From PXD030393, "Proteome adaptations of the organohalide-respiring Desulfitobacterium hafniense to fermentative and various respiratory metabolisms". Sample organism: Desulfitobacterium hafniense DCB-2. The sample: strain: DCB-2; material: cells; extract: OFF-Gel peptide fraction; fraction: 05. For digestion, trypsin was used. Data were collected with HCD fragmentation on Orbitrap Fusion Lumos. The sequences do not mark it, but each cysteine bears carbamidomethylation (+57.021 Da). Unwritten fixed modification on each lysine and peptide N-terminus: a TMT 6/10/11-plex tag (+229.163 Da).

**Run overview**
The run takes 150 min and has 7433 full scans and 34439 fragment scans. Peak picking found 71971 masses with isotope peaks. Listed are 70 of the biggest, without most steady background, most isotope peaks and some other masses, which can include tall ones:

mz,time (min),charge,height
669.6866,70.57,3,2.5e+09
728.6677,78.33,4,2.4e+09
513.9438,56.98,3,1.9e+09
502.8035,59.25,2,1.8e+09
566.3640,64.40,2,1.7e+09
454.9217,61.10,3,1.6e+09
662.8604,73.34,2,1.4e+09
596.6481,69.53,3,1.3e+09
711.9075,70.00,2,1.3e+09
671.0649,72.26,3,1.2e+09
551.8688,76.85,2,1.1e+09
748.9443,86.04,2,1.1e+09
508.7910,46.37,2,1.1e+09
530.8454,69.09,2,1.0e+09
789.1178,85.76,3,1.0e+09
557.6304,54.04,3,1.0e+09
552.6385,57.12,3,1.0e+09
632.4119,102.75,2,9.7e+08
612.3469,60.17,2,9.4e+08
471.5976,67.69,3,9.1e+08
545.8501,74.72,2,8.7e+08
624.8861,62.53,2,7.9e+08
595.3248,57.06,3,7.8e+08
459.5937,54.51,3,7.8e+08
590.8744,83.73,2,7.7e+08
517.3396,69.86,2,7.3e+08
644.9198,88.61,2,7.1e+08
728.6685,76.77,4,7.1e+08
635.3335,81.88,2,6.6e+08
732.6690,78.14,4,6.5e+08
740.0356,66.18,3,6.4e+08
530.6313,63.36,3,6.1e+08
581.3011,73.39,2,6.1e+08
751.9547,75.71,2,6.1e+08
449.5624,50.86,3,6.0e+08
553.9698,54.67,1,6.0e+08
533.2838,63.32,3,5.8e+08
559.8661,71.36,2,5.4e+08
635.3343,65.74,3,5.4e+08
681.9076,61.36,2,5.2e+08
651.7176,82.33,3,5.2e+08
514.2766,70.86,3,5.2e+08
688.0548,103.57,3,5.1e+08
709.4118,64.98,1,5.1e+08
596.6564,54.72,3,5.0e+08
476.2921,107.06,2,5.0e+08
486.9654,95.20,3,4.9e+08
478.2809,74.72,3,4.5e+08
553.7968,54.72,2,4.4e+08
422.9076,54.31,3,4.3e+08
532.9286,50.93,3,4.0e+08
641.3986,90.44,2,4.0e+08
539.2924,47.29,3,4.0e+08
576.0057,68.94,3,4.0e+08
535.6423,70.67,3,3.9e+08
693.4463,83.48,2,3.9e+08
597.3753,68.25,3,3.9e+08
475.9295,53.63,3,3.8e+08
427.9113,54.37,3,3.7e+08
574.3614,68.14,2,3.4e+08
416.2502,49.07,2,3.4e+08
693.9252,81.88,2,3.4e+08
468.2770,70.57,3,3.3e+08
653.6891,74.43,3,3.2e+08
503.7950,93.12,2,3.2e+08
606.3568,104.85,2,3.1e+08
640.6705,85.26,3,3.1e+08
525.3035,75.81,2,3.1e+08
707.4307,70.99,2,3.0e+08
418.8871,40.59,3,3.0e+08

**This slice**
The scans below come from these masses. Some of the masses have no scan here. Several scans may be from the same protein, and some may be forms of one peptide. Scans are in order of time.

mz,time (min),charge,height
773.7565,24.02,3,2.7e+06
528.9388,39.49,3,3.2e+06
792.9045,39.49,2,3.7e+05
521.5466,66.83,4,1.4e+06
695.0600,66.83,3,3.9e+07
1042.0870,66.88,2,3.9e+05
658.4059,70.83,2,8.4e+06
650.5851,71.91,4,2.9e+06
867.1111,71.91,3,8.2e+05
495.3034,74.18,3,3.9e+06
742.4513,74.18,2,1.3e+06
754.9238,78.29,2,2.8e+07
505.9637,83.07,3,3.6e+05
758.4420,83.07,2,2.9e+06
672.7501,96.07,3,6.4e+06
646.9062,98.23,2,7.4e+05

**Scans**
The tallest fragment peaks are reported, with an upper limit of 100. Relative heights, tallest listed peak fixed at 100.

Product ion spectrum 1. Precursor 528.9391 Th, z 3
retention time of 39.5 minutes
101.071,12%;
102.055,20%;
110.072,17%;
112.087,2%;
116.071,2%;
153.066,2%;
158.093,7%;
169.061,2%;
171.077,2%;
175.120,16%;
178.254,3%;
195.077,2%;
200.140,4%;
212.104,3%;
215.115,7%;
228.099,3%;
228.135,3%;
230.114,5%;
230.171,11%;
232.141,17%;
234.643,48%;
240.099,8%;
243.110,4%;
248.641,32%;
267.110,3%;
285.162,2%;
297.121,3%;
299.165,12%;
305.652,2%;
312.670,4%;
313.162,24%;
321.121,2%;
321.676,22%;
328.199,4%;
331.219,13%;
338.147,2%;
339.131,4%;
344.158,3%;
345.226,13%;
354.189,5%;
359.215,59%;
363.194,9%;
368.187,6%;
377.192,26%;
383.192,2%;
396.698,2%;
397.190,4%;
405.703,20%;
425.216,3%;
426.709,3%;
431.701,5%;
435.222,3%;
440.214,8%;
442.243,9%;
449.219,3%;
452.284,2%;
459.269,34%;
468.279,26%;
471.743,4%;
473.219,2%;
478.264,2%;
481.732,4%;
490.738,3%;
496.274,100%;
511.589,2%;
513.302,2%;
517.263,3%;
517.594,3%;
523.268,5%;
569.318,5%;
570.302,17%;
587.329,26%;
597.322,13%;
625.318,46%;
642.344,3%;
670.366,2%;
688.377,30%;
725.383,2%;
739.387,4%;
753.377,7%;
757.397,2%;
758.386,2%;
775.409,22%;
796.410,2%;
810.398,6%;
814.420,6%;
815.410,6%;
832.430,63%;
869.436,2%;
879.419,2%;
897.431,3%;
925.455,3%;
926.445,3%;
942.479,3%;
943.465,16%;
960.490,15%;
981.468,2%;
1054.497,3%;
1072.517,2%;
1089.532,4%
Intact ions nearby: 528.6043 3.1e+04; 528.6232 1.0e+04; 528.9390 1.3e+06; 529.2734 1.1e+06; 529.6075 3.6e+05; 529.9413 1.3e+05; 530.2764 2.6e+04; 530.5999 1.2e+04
Ions assigned: 175.120 y1 +R, 232.141 y2 +G, 345.226 y3 +L, 459.269 y4 +N, 587.329 y5 +Q, 688.377 y6 +T, 775.409 y7 +S, 832.430 y8 +G, 960.490 y9 +Q, 1089.532 y10 +E, 359.215 b1 +E, 496.274 b2 +H, 248.641 b2²⁺, 625.318 b3 +E, 313.162 b3²⁺, 753.377 b4 +Q, 377.192 b4²⁺, 810.398 b5 +G, 405.703 b5²⁺, 897.431 b6 +S, 449.219 b6²⁺, 158.093 y1-NH3, 215.115 y2-NH3, 328.199 y3-NH3, 442.243 y4-NH3, 570.302 y5-NH3, 670.366 y6-H2O, 757.397 y7-H2O, 758.386 y7-NH3, 814.420 y8-H2O, 815.410 y8-NH3, 942.479 y9-H2O, 943.465 y9-NH3, 471.743 y9-H2O²⁺, 478.264 b2-H2O, 368.187 b4-H2O²⁺, 396.698 b5-H2O²⁺, 397.190 b5-NH3²⁺, 879.419 b6-H2O, 440.214 b6-H2O²⁺, 490.738 b7-H2O²⁺, 331.219 a1, 468.279 a2, 597.322 a3, 725.383 a4, 869.436 a6, 523.268 prec-NH3³⁺, 200.140 NL-CO internal, 212.104 TQ-H2O internal, 228.135 NL internal, 230.114 TQ internal, 243.110 QN internal, 267.110 HE internal, 344.158 TQN internal, 101.071 immonium Q, 102.055 immonium E, 110.072 immonium H, 112.087 immonium R-NH3, 230.171 whole tag
Ranking: {"EHEQGSTQNLGR": "near certain"}
Protein: Coproporphyrinogen dehydrogenase (Dhaf_3606, B8FQT6)

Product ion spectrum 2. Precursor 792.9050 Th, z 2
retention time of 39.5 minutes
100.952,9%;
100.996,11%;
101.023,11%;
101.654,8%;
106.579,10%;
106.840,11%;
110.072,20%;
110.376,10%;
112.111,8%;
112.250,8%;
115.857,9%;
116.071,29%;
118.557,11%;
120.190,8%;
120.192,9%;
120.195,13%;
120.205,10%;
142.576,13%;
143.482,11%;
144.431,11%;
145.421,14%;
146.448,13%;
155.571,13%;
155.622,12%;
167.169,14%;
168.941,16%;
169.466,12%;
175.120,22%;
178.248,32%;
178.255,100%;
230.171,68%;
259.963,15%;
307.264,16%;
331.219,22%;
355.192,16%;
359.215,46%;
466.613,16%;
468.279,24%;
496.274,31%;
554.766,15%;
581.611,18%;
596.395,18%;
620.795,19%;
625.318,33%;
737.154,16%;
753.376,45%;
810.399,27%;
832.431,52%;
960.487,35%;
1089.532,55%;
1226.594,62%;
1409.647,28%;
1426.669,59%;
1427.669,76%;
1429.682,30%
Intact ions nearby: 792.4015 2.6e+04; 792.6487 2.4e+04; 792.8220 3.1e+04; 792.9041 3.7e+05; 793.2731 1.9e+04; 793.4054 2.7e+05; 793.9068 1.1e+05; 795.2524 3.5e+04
The same neutral mass as scan 1, in a different charge state and at about the same time. Shared peaks include that scan's b2, b3, b4, b5, y1, y8, y9 and y10.
Ions assigned: 175.120 y1 +R, 832.431 y8, 960.487 y9 +Q, 1089.532 y10 +E, 1226.594 y11 +H, 359.215 b1 +E, 496.274 b2 +H, 625.318 b3 +E, 753.376 b4 +Q, 810.399 b5 +G, 620.795 b9²⁺, 554.766 b8-H2O²⁺, 331.219 a1, 468.279 a2, 110.072 immonium H, 230.171 whole tag
Ranking: {"EHEQGSTQNLGR": "near certain"}
Protein: Coproporphyrinogen dehydrogenase (Dhaf_3606, B8FQT6)

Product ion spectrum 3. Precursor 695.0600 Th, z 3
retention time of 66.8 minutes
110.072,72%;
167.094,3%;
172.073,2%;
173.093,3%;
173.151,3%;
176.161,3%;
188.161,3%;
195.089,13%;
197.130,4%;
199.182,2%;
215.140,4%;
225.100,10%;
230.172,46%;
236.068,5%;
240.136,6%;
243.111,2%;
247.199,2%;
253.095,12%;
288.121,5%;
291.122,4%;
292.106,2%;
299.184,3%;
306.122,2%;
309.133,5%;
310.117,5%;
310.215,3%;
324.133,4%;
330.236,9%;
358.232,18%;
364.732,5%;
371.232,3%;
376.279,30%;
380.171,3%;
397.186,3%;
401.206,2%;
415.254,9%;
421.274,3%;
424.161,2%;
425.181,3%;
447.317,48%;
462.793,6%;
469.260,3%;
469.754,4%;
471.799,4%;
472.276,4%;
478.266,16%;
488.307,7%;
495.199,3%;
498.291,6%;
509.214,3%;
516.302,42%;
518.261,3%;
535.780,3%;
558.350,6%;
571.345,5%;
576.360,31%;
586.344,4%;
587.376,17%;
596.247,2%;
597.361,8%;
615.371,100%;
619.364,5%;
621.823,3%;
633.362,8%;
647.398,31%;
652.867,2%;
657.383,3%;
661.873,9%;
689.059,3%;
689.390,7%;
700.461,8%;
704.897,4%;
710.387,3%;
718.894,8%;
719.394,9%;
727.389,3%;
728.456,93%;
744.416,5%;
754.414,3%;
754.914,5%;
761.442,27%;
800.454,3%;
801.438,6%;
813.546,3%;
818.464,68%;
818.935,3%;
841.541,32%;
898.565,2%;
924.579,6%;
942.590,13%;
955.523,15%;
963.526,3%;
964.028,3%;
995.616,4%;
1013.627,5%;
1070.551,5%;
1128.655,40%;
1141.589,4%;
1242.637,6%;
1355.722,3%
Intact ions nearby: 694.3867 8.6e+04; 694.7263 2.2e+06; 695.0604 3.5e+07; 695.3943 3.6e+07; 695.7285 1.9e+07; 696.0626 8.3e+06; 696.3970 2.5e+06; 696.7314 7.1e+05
Ions assigned: 376.279 y1 +K, 447.317 y2 +A, 576.360 y3 +E, 647.398 y4 +A, 761.442 y5 +N, 818.464 y6 +G, 955.523 y7 +H, 478.266 y7²⁺, 1070.551 y8 +D, 535.780 y8²⁺, 1141.589 y9 +A, 1242.637 y10 +T, 621.823 y10²⁺, 1355.722 y11 +I, 358.232 b1 +Q, 415.254 b2 +G, 516.302 b3 +T, 615.371 b4 +V, 728.456 b5 +I, 841.541 b6 +I, 942.590 b7 +T, 1013.627 b8 +A, 1128.655 b9 +D, 633.362 b10²⁺ +H, 661.873 b11²⁺ +G, 718.894 b12²⁺ +N, 754.414 b13²⁺ +A, 818.935 b14²⁺ +E, 558.350 y3-H2O, 744.416 y5-NH3, 800.454 y6-H2O, 801.438 y6-NH3, 469.260 y7-H2O²⁺, 469.754 y7-NH3²⁺, 498.291 b3-H2O, 597.361 b4-H2O, 924.579 b7-H2O, 995.616 b8-H2O, 652.867 b11-H2O²⁺, 710.387 b12-NH3²⁺, 330.236 a1, 488.307 a3, 587.376 a4, 700.461 a5, 813.546 a6, 689.059 prec-H2O³⁺, 689.390 prec-NH3³⁺, 167.094 HG-CO internal, 172.073 GN internal, 173.093 TA internal, 195.089 HG internal, 197.130 IT-H2O internal, 215.140 IT internal, 225.100 DH-CO internal, 243.111 GNA internal, 253.095 DH internal, 288.121 TAD internal, 309.133 HGN internal, 310.117 DHG internal, 324.133 ADH internal, 371.232 GTVI internal, 380.171 HGNA internal, 401.206 ITAD internal, 424.161 DHGN internal, 425.181 TADH internal, 110.072 immonium H, 230.172 whole tag, 719.394 b12²⁺+i, 754.914 b13²⁺+i
Ranking: {"QGTVIITADHGNAEAK": "near certain"}
Protein: 2,3-bisphosphoglycerate-independent phosphoglycerate mutase (gpmI, B8FXW0)

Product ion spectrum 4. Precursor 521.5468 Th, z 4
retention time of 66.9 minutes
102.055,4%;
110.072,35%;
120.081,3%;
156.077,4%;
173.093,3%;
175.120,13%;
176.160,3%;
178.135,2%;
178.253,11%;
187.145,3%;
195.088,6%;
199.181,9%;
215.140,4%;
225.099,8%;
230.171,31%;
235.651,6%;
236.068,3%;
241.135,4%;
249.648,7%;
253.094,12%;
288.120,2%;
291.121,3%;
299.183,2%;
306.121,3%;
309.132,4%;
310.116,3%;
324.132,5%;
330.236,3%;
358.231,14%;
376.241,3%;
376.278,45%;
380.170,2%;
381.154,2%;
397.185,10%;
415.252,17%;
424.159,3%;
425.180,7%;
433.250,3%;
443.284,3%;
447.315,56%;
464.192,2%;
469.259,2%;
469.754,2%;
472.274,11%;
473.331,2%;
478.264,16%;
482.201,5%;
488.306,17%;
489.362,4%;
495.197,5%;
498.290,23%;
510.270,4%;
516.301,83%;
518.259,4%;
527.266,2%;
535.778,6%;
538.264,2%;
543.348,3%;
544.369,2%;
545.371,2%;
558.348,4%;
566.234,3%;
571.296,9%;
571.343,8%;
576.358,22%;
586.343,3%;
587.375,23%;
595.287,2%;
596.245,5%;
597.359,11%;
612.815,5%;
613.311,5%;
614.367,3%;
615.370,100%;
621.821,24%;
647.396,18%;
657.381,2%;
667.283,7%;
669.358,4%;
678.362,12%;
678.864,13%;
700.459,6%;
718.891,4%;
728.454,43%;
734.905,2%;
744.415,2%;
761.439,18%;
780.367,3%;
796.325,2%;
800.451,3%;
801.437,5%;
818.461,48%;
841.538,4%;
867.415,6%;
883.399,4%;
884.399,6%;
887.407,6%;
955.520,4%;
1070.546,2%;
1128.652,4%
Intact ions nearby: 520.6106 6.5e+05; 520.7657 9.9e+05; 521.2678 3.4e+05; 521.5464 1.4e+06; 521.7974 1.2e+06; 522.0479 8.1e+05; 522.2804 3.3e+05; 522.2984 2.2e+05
The same neutral mass as scan 3, in a different charge state and at about the same time. Recurring here: that scan's y4, y5, y6, y7, y7²⁺, y8, y8²⁺ and y10²⁺.
Ions assigned: 376.278 y1 +K, 447.315 y2 +A, 576.358 y3 +E, 647.396 y4 +A, 761.439 y5 +N, 818.461 y6 +G, 955.520 y7 +H, 478.264 y7²⁺, 1070.546 y8 +D, 535.778 y8²⁺, 571.296 y9²⁺ +A, 621.821 y10²⁺ +T, 678.362 y11²⁺ +I, 734.905 y12²⁺ +I, 358.231 b1 +Q, 415.252 b2 +G, 516.301 b3 +T, 615.370 b4 +V, 728.454 b5 +I, 841.538 b6 +I, 1128.652 b9 +TAD, 718.891 b12²⁺ +HGN, 558.348 y3-H2O, 744.415 y5-NH3, 800.451 y6-H2O, 801.437 y6-NH3, 469.259 y7-H2O²⁺, 469.754 y7-NH3²⁺, 527.266 y8-NH3²⁺, 612.815 y10-H2O²⁺, 613.311 y10-NH3²⁺, 669.358 y11-H2O²⁺, 498.290 b3-H2O, 597.359 b4-H2O, 330.236 a1, 488.306 a3, 587.375 a4, 700.459 a5, 173.093 TA internal, 187.145 IT-CO internal, 195.088 HG internal, 215.140 IT internal, 225.099 DH-CO internal, 253.094 DH internal, 288.120 TAD internal, 309.132 HGN internal, 310.116 DHG internal, 324.132 ADH internal, 380.170 HGNA internal, 381.154 ADHG internal, 424.159 DHGN internal, 425.180 TADH internal, 102.055 immonium E, 110.072 immonium H, 230.171 whole tag, 678.864 y11²⁺+i
Ranking: {"QGTVIITADHGNAEAK": "near certain"}
Protein: 2,3-bisphosphoglycerate-independent phosphoglycerate mutase (gpmI, B8FXW0)

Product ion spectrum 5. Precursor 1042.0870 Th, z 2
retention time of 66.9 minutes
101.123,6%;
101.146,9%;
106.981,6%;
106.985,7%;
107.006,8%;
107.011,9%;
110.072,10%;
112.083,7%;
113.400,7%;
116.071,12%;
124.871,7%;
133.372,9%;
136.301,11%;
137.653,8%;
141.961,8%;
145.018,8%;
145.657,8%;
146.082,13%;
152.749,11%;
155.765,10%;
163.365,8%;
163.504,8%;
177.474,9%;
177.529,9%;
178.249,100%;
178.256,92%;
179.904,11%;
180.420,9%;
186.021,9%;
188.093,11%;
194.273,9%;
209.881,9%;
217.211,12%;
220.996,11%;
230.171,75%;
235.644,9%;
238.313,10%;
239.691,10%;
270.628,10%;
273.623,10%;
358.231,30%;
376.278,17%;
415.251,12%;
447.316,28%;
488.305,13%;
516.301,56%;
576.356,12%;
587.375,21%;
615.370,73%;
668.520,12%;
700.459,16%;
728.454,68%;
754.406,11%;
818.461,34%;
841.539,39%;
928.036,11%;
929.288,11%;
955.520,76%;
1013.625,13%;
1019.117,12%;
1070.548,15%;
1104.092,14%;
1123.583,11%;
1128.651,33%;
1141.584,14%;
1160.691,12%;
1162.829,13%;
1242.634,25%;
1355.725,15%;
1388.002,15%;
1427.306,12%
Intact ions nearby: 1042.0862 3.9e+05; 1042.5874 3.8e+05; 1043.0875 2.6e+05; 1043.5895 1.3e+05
Same neutral mass as scan 3, at another charge and at about the same time. Recurring here: that scan's y2, y3, y6, y7, y8, y9, y10 and y11.
Ions assigned: 376.278 y1 +K, 447.316 y2 +A, 576.356 y3 +E, 818.461 y6 +GNA, 955.520 y7 +H, 1070.548 y8 +D, 1141.584 y9 +A, 1242.634 y10 +T, 1355.725 y11 +I, 358.231 b1 +Q, 415.251 b2 +G, 516.301 b3 +T, 615.370 b4 +V, 728.454 b5 +I, 841.539 b6 +I, 1013.625 b8 +TA, 1128.651 b9 +D, 754.406 b13²⁺, 1123.583 y9-H2O, 488.305 a3, 587.375 a4, 700.459 a5, 110.072 immonium H, 230.171 whole tag
Ranking: {"QGTVIITADHGNAEAK": "near certain"}
Protein: 2,3-bisphosphoglycerate-independent phosphoglycerate mutase (gpmI, B8FXW0)

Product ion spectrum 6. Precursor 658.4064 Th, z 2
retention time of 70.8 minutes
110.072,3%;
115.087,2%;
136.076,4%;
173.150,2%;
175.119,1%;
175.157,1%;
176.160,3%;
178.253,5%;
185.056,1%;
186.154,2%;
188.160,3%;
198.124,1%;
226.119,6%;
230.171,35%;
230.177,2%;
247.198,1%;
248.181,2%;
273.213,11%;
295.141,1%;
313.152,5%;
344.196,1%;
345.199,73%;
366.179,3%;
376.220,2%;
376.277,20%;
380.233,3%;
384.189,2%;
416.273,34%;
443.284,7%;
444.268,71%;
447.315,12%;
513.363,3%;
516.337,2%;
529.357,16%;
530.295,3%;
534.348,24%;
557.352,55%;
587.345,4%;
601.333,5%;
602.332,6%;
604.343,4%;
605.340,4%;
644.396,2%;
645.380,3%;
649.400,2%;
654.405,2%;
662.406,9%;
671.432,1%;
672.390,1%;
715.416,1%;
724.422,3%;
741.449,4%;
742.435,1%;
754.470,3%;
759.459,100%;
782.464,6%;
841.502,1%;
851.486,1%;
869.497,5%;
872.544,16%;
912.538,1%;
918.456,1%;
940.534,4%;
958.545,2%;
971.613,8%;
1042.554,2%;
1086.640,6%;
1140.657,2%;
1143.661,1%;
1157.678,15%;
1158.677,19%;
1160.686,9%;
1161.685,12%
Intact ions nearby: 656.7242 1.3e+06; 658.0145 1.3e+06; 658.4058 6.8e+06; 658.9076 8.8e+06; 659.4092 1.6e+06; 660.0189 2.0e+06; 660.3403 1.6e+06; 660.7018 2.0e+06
Ions assigned: 376.277 y1 +K, 447.315 y2 +A, 534.348 y3 +S, 662.406 y4 +Q, 759.459 y5 +P, 380.233 y5²⁺, 872.544 y6 +L, 971.613 y7 +V, 345.199 b1 +D, 444.268 b2 +V, 557.352 b3 +L, 654.405 b4 +P, 782.464 b5 +Q, 869.497 b6 +S, 940.534 b7 +A, 516.337 y3-H2O, 644.396 y4-H2O, 645.380 y4-NH3, 741.449 y5-H2O, 742.435 y5-NH3, 851.486 b6-H2O, 416.273 a2, 529.357 a3, 754.470 a5, 841.502 a6, 912.538 a7, 649.400 prec-H2O²⁺, 198.124 PQ-CO internal, 226.119 PQ internal, 295.141 PQS-H2O internal, 313.152 PQS internal, 384.189 PQSA internal, 230.171 whole tag
Ranking: {"DVLPQSAK": "near certain"}
Protein: 2,3-bisphosphoglycerate-independent phosphoglycerate mutase (gpmI, B8FXW0)

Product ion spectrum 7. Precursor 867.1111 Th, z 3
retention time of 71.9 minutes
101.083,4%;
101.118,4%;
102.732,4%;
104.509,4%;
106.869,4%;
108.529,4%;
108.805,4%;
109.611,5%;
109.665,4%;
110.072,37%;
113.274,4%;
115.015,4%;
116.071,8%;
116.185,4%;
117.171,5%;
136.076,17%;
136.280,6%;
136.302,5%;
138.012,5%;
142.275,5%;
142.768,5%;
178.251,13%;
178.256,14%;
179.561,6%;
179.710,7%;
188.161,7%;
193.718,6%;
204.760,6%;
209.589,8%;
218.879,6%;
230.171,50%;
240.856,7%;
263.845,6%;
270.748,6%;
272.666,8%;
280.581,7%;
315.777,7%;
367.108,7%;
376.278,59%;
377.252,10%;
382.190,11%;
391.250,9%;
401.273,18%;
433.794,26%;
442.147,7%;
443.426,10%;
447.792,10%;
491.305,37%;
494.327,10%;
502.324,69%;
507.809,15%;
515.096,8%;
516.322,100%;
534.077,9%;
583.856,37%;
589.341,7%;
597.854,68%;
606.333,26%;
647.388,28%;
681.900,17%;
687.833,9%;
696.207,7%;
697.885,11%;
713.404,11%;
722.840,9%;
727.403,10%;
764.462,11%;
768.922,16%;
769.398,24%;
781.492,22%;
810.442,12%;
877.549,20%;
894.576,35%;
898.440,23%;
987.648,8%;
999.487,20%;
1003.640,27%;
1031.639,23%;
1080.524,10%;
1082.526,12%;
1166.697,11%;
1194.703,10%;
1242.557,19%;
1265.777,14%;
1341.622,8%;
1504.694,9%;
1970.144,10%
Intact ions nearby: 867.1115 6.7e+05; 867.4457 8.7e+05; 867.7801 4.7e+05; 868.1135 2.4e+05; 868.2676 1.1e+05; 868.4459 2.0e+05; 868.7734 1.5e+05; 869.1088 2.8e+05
Ions assigned: 376.278 y1 +K, 491.305 y2 +D, 606.333 y3 +D, 769.398 y4 +Y, 898.440 y5 +E, 999.487 y6 +T, 781.492 b5, 391.250 b5²⁺, 894.576 b6 +L, 447.792 b6²⁺, 1031.639 b7 +H, 516.322 b7²⁺, 1194.703 b8 +Y, 597.854 b8²⁺, 647.388 b9²⁺ +V, 727.403 b10²⁺ +C, 1082.526 y7-CH4SO, 1242.557 y8-CH4SO, 1341.622 y9-CH4SO, 1504.694 y10-CH4SO, 764.462 b5-NH3, 877.549 b6-NH3, 507.809 b7-NH3²⁺, 589.341 b8-NH3²⁺, 1003.640 a7, 110.072 immonium H, 136.076 immonium Y, 230.171 whole tag
Ranking: {"GRPLQLHYVCM[Oxidation]TEYDDK": "near certain"}
Protein: 2,3-bisphosphoglycerate-independent phosphoglycerate mutase (gpmI, B8FXW0)

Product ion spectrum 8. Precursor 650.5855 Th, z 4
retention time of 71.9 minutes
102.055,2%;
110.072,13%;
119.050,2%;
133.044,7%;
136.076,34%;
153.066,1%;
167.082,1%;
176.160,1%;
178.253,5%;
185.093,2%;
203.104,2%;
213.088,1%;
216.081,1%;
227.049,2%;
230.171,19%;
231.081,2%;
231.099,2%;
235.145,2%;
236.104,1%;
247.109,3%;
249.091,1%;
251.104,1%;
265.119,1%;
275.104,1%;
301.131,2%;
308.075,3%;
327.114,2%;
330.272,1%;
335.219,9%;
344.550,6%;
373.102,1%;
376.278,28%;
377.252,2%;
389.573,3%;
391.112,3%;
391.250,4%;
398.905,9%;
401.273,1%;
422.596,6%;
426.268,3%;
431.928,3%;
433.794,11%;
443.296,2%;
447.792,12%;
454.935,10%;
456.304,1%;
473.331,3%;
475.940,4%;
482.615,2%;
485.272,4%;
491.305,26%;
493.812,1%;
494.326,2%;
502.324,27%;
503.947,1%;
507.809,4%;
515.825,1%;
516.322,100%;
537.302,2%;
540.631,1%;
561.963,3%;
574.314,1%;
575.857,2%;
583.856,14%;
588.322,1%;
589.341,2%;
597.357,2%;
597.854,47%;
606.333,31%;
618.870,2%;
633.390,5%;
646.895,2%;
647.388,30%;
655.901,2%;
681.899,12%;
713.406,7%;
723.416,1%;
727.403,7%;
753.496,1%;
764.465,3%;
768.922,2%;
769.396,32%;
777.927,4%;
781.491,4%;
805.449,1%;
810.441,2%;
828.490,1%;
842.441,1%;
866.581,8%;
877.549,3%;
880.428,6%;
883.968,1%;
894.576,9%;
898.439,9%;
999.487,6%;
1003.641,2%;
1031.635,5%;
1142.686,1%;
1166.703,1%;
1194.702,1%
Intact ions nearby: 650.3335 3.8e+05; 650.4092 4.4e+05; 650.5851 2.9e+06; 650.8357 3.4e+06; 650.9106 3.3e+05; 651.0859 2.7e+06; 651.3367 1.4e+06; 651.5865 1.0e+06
Same neutral mass as scan 7, at another charge and at about the same time. Recurring here: scan 7's b9²⁺, b10²⁺, y1, y2, y3, y4, y5 and y6.
Ions assigned: 376.278 y1 +K, 491.305 y2 +D, 606.333 y3 +D, 769.396 y4 +Y, 898.439 y5 +E, 999.487 y6 +T, 443.296 b2 +GR, 781.491 b5 +PLQ, 391.250 b5²⁺, 894.576 b6 +L, 447.792 b6²⁺, 1031.635 b7 +H, 516.322 b7²⁺, 344.550 b7³⁺, 1194.702 b8 +Y, 597.854 b8²⁺, 398.905 b8³⁺, 647.388 b9²⁺ +V, 431.928 b9³⁺, 727.403 b10²⁺ +C, 485.272 b10³⁺, 588.322 y3-H2O, 880.428 y5-H2O, 426.268 b2-NH3, 764.465 b5-NH3, 877.549 b6-NH3, 507.809 b7-NH3²⁺, 589.341 b8-NH3²⁺, 842.441 b12-H2O²⁺, 753.496 a5, 866.581 a6, 1003.641 a7, 1166.703 a8, 203.104 TE-CO internal, 213.088 TE-H2O internal, 231.081 M[Oxidation]T-H2O internal, 231.099 TE internal, 249.091 M[Oxidation]T internal, 301.131 HY internal, 308.075 CM[Oxidation] internal, 102.055 immonium E, 110.072 immonium H, 133.044 immonium C(cam), 136.076 immonium Y, 230.171 whole tag
Ranking: {"GRPLQLHYVCM[Oxidation]TEYDDK": "near certain"}
Protein: 2,3-bisphosphoglycerate-independent phosphoglycerate mutase (gpmI, B8FXW0)

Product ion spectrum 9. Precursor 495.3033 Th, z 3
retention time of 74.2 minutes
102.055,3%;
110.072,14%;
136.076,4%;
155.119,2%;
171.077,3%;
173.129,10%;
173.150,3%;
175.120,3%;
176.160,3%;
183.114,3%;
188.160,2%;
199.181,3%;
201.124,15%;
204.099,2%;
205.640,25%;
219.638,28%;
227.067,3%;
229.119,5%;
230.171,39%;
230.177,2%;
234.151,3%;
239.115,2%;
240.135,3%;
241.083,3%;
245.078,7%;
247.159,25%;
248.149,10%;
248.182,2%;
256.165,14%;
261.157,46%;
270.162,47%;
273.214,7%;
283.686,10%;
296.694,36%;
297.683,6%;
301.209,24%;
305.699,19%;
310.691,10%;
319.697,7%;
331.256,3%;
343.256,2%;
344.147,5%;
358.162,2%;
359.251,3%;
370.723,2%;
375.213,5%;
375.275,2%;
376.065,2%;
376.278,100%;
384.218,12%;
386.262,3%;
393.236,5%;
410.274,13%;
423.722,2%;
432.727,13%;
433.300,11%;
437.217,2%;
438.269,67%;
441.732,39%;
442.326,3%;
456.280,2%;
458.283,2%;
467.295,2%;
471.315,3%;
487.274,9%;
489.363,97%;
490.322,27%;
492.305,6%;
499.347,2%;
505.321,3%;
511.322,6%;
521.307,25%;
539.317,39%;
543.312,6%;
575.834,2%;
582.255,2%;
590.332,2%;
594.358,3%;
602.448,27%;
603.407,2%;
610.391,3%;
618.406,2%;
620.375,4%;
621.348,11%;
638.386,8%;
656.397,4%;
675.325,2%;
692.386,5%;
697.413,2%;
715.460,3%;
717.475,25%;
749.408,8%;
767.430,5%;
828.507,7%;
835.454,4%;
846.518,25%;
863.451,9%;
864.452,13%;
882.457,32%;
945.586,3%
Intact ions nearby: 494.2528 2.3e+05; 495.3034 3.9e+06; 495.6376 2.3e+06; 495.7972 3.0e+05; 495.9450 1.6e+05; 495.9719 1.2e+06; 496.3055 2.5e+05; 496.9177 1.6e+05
Ions assigned: 376.278 y1 +K, 489.363 y2 +I, 602.448 y3 +I, 717.475 y4 +D, 846.518 y5 +E, 945.586 y6 +V, 301.209 b1 +A, 438.269 b2 +H, 219.638 b2²⁺, 539.317 b3 +T, 270.162 b3²⁺, 638.386 b4 +V, 319.697 b4²⁺, 767.430 b5 +E, 384.218 b5²⁺, 882.457 b6 +D, 441.732 b6²⁺, 359.251 y1-NH3, 828.507 y5-H2O, 521.307 b3-H2O, 261.157 b3-H2O²⁺, 620.375 b4-H2O, 310.691 b4-H2O²⁺, 375.213 b5-H2O²⁺, 864.452 b6-H2O, 432.727 b6-H2O²⁺, 273.214 a1, 410.274 a2, 511.322 a3, 610.391 a4, 173.129 TV-CO internal, 183.114 TV-H2O internal, 201.124 TV internal, 227.067 ED-H2O internal, 229.119 VE internal, 239.115 HT internal, 245.078 ED internal, 344.147 VED internal, 358.162 EDI internal, 102.055 immonium E, 110.072 immonium H, 230.171 whole tag
Ranking: {"AHTVEDIIK": "near certain"}
Protein: Coproporphyrinogen dehydrogenase (Dhaf_3606, B8FQT6)

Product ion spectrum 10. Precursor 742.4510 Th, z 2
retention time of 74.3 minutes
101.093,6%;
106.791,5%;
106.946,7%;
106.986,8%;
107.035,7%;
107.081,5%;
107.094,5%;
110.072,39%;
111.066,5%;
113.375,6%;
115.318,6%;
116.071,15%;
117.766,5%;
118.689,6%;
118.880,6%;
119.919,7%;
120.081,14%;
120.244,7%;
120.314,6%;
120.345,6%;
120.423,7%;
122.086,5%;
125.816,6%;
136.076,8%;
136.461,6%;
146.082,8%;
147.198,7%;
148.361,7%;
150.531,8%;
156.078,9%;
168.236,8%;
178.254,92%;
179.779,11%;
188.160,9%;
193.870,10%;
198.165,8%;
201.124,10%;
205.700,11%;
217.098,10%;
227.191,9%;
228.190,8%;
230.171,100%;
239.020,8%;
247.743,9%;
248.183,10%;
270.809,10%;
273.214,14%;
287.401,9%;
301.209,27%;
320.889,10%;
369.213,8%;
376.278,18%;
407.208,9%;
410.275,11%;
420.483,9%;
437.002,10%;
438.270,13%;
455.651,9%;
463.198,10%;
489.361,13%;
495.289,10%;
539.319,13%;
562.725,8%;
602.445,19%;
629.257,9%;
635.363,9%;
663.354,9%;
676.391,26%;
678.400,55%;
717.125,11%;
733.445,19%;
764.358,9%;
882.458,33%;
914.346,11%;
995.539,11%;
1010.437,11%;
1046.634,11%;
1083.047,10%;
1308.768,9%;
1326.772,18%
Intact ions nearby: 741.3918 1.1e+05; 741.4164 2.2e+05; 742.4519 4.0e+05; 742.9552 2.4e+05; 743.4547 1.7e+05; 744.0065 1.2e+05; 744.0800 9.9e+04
The same neutral mass as scan 9, at another charge and at about the same time. Shared peaks include scan 9's b1, b2, b3, b6, y1, y2 and y3.
Ions assigned: 376.278 y1 +K, 489.361 y2 +I, 602.445 y3 +I, 1046.634 y7, 301.209 b1 +A, 438.270 b2 +H, 539.319 b3 +T, 882.458 b6 +VED, 995.539 b7 +I, 273.214 a1, 410.275 a2, 733.445 prec-H2O²⁺, 110.072 immonium H, 230.171 whole tag
Ranking: {"AHTVEDIIK": "near certain"}
Protein: Coproporphyrinogen dehydrogenase (Dhaf_3606, B8FQT6)

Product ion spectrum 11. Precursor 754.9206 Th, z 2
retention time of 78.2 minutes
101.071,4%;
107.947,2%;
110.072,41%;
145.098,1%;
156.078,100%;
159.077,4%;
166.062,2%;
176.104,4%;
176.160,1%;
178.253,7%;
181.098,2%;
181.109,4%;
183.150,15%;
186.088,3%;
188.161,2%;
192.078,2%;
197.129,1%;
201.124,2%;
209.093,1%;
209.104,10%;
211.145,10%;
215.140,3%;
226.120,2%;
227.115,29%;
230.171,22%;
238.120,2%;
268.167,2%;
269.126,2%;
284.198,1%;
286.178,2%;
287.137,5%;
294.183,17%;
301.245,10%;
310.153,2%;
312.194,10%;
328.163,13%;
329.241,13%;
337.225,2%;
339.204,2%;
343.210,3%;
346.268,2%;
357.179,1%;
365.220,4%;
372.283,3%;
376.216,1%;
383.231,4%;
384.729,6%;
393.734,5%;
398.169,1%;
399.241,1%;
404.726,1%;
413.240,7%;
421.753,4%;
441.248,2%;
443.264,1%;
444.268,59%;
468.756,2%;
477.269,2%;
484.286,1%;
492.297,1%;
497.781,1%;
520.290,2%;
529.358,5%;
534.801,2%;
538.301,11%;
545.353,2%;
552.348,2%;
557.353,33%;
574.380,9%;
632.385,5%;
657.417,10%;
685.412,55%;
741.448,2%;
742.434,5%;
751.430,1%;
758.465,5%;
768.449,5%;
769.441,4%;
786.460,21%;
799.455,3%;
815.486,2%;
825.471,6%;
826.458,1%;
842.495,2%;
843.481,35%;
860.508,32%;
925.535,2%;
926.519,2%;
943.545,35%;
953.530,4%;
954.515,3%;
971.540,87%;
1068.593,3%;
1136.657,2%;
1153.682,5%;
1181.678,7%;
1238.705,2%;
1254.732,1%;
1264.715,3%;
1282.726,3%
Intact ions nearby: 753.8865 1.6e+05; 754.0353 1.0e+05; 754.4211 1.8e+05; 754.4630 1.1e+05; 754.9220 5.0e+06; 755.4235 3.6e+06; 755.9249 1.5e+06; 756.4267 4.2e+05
Ions assigned: 156.078 y1 +H, 227.115 y2 +A, 328.163 y3 +T, 441.248 y4 +L, 538.301 y5 +P, 329.241 b1 +V, 444.268 b2 +D, 557.353 b3 +L, 685.412 b4 +Q, 786.460 b5 +T, 843.481 b6 +G, 971.540 b7 +Q, 1068.593 b8 +P, 1181.678 b9 +L, 1282.726 b10 +T, 209.104 y2-H2O, 310.153 y3-H2O, 520.290 y5-H2O, 768.449 b5-H2O, 825.471 b6-H2O, 826.458 b6-NH3, 953.530 b7-H2O, 954.515 b7-NH3, 1264.715 b10-H2O, 301.245 a1, 529.358 a3, 657.417 a4, 758.465 a5, 815.486 a6, 943.545 a7, 1153.682 a9, 1254.732 a10, 159.077 TG internal, 183.150 PL-CO internal, 186.088 GQ internal, 197.129 LT-H2O internal, 211.145 PL internal, 215.140 LT internal, 226.120 QP internal, 268.167 LTA-H2O internal, 269.126 QTG-H2O internal, 286.178 LTA internal, 287.137 QTG internal, 294.183 PLT-H2O internal, 312.194 PLT internal, 339.204 QPL internal, 357.179 DLQ internal, 383.231 PLTA internal, 101.071 immonium Q, 110.072 immonium H, 230.171 whole tag
Ranking: {"VDLQTGQPLTAH": "near certain"}
Protein: 2,3-bisphosphoglycerate-independent phosphoglycerate mutase (gpmI, B8FXW0)

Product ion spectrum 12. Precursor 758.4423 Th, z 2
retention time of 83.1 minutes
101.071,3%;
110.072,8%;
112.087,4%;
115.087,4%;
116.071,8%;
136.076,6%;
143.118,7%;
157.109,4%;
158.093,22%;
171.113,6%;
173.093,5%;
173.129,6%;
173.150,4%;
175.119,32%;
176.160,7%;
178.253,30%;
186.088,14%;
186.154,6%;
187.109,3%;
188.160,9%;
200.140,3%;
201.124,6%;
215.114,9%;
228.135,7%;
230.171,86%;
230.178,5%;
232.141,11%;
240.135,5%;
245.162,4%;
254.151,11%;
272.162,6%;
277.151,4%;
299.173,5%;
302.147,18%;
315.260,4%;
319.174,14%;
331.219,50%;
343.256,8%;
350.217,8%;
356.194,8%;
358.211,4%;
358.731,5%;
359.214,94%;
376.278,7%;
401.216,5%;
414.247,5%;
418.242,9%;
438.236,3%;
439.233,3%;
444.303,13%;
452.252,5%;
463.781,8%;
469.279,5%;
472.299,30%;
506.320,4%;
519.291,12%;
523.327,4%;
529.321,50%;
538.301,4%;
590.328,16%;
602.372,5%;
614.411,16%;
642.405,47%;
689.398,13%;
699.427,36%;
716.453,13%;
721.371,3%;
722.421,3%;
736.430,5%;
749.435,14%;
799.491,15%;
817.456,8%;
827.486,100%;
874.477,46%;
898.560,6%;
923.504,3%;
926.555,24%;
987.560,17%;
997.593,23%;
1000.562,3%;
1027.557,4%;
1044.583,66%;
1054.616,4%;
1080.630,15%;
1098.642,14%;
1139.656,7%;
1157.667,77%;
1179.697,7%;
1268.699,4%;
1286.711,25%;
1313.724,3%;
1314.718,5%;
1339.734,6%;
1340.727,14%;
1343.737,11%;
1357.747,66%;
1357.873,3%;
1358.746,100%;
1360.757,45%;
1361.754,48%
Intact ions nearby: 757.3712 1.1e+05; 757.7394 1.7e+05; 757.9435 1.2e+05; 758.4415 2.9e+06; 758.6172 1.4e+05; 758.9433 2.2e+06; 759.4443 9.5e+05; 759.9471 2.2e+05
Ions assigned: 175.119 y1 +R, 232.141 y2 +G, 319.174 y3 +S, 418.242 y4 +V, 519.291 y5 +T, 590.328 y6 +A, 689.398 y7 +V, 817.456 y8 +Q, 874.477 y9 +G, 987.560 y10 +L, 1044.583 y11 +G, 1157.667 y12 +L, 359.214 b1 +E, 472.299 b2 +L, 529.321 b3 +G, 642.405 b4 +L, 699.427 b5 +G, 827.486 b6 +Q, 926.555 b7 +V, 997.593 b8 +A, 1098.642 b9 +T, 157.109 y1-H2O, 158.093 y1-NH3, 215.114 y2-NH3, 302.147 y3-NH3, 401.216 y4-NH3, 1027.557 y11-NH3, 1139.656 y12-H2O, 1080.630 b9-H2O, 1179.697 b10-H2O, 331.219 a1, 444.303 a2, 614.411 a4, 799.491 a6, 898.560 a7, 749.435 prec-H2O²⁺, 143.118 LG-CO internal, 171.113 LG internal, 173.093 AT internal, 173.129 TV-CO internal, 186.088 GQ internal, 187.109 VS internal, 200.140 QV-CO internal, 201.124 TV internal, 228.135 QV internal, 254.151 VAT-H2O internal, 272.162 VAT internal, 299.173 LGQ internal, 356.194 GLGQ internal, 101.071 immonium Q, 112.087 immonium R-NH3, 230.171 whole tag
Ranking: {"ELGLGQVATVSGR": "near certain"}
Protein: 2,3-bisphosphoglycerate-independent phosphoglycerate mutase (gpmI, B8FXW0)

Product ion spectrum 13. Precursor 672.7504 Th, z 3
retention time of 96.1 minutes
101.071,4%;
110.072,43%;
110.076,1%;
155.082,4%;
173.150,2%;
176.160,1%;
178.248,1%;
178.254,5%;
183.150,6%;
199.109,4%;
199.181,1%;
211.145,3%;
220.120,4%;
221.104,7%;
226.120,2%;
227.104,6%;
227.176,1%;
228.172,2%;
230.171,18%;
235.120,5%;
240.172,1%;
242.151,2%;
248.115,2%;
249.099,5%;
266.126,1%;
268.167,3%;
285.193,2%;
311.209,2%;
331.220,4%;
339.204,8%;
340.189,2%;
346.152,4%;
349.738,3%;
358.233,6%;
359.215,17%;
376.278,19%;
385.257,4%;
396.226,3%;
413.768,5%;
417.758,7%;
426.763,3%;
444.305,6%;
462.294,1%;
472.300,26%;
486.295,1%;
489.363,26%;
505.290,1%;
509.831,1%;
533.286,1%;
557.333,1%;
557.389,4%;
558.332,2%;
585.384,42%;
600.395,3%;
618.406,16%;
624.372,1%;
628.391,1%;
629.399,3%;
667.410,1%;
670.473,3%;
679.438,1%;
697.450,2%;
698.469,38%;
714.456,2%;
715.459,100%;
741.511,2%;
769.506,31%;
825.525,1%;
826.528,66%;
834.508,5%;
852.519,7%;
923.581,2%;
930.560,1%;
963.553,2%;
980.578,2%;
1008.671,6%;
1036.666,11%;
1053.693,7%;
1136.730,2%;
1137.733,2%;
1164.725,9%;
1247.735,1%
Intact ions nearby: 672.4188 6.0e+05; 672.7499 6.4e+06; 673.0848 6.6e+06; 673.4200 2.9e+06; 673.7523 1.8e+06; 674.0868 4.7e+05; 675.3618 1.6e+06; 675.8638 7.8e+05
Ions assigned: 376.278 y1 +K, 489.363 y2 +L, 618.406 y3 +E, 715.459 y4 +P, 358.233 y4²⁺, 852.519 y5 +H, 426.763 y5²⁺, 980.578 y6 +Q, 1247.735 y9 +GPL, 624.372 y9²⁺, 359.215 b1 +E, 472.300 b2 +I, 585.384 b3 +I, 698.469 b4 +L, 769.506 b5 +A, 826.528 b6 +G, 923.581 b7 +P, 1036.666 b8 +L, 1164.725 b9 +Q, 600.395 y3-H2O, 697.450 y4-H2O, 834.508 y5-H2O, 417.758 y5-H2O²⁺, 963.553 y6-NH3, 331.220 a1, 444.305 a2, 557.389 a3, 670.473 a4, 741.511 a5, 1008.671 a8, 1136.730 a9, 155.082 GP internal, 183.150 PL-CO internal, 199.109 PE-CO internal, 199.181 II-CO internal, 211.145 PL internal, 226.120 AGP internal, 227.104 PE internal, 227.176 II internal, 235.120 HP internal, 242.151 LQ internal, 266.126 QH internal, 268.167 GPL internal, 339.204 PLQ internal, 340.189 PEL internal, 396.226 GPLQ internal, 101.071 immonium Q, 110.072 immonium H, 230.171 whole tag, 1137.733 a9+i
Ranking: {"EIILAGPLQHPELK": "near certain"}
Protein: Spermatogenesis-associated protein 20-like TRX domain-containing protein (Dhaf_3335, B8G2K3)

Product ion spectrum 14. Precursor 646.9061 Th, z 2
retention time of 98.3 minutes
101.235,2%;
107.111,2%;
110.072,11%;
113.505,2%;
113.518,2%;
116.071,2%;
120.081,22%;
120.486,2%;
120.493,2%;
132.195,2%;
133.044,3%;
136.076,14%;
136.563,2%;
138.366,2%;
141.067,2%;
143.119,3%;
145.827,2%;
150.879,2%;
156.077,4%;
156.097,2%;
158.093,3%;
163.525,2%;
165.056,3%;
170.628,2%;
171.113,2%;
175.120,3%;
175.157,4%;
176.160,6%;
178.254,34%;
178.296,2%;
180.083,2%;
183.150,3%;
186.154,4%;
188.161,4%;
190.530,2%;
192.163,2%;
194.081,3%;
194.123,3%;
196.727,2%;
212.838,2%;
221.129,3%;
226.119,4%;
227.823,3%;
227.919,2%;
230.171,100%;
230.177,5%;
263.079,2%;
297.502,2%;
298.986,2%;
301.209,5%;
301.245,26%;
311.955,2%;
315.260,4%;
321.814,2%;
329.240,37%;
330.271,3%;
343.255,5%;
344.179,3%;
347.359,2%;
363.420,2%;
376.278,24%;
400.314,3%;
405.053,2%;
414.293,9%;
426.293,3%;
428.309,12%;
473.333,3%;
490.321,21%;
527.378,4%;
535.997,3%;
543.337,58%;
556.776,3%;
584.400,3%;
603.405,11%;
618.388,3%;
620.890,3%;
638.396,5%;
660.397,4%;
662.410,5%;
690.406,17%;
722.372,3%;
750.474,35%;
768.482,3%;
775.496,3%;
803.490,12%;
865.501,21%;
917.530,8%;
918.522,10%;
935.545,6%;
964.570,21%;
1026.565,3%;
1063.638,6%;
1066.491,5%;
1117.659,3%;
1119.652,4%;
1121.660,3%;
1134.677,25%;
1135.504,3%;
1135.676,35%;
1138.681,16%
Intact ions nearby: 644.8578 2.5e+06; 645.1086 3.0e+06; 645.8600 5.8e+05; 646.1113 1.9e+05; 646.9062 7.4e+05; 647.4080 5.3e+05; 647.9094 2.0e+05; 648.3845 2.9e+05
Ions assigned: 376.278 y1 +K, 490.321 y2 +N, 603.405 y3 +L, 750.474 y4 +F, 865.501 y5 +D, 964.570 y6 +V, 329.240 b1 +V, 428.309 b2 +V, 543.337 b3 +D, 690.406 b4 +F, 803.490 b5 +L, 917.530 b6 +N, 301.245 a1, 400.314 a2, 662.410 a4, 775.496 a5, 638.396 prec-NH3²⁺, 120.081 immonium F, 230.171 whole tag
Ranking: {"VVDFLNK": "near certain"}
Protein: DUF4264 domain-containing protein (Dhaf_2979, B8FYS9)

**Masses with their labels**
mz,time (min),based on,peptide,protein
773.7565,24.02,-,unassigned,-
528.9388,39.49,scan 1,EHEQGSTQNLGR,Coproporphyrinogen dehydrogenase (B8FQT6)
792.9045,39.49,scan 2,EHEQGSTQNLGR,Coproporphyrinogen dehydrogenase (B8FQT6)
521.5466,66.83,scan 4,QGTVIITADHGNAEAK,gpmI
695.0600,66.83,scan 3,QGTVIITADHGNAEAK,gpmI
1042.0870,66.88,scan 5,QGTVIITADHGNAEAK,gpmI
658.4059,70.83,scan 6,DVLPQSAK,gpmI
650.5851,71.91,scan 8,GRPLQLHYVCM[Oxidation]TEYDDK,gpmI
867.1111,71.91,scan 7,GRPLQLHYVCM[Oxidation]TEYDDK,gpmI
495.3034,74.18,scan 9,AHTVEDIIK,Coproporphyrinogen dehydrogenase (B8FQT6)
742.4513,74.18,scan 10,AHTVEDIIK,Coproporphyrinogen dehydrogenase (B8FQT6)
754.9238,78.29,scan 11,VDLQTGQPLTAH,gpmI
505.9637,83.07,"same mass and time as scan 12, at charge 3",ELGLGQVATVSGR,gpmI
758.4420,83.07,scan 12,ELGLGQVATVSGR,gpmI
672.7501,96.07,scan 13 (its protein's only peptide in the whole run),EIILAGPLQHPELK,Spermatogenesis-associated protein 20-like TRX domain-containing protein (B8G2K3) (rests on one peptide)
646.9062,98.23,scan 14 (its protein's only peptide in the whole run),VVDFLNK,DUF4264 domain-containing protein (B8FYS9) (rests on one peptide)

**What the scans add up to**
- Scans 1, 2, 9 and 10: 2 peptides of Coproporphyrinogen dehydrogenase (Dhaf_3606, B8FQT6). These scans cover residues 327-335 and 392-403 of its 518 residues.
- Scans 3, 4, 5, 6, 7, 8, 11 and 12: 5 peptides of 2,3-bisphosphoglycerate-independent phosphoglycerate mutase (gpmI, B8FXW0). These scans cover residues 152-159, 171-183, 281-297 and 433-460 of its 511 residues.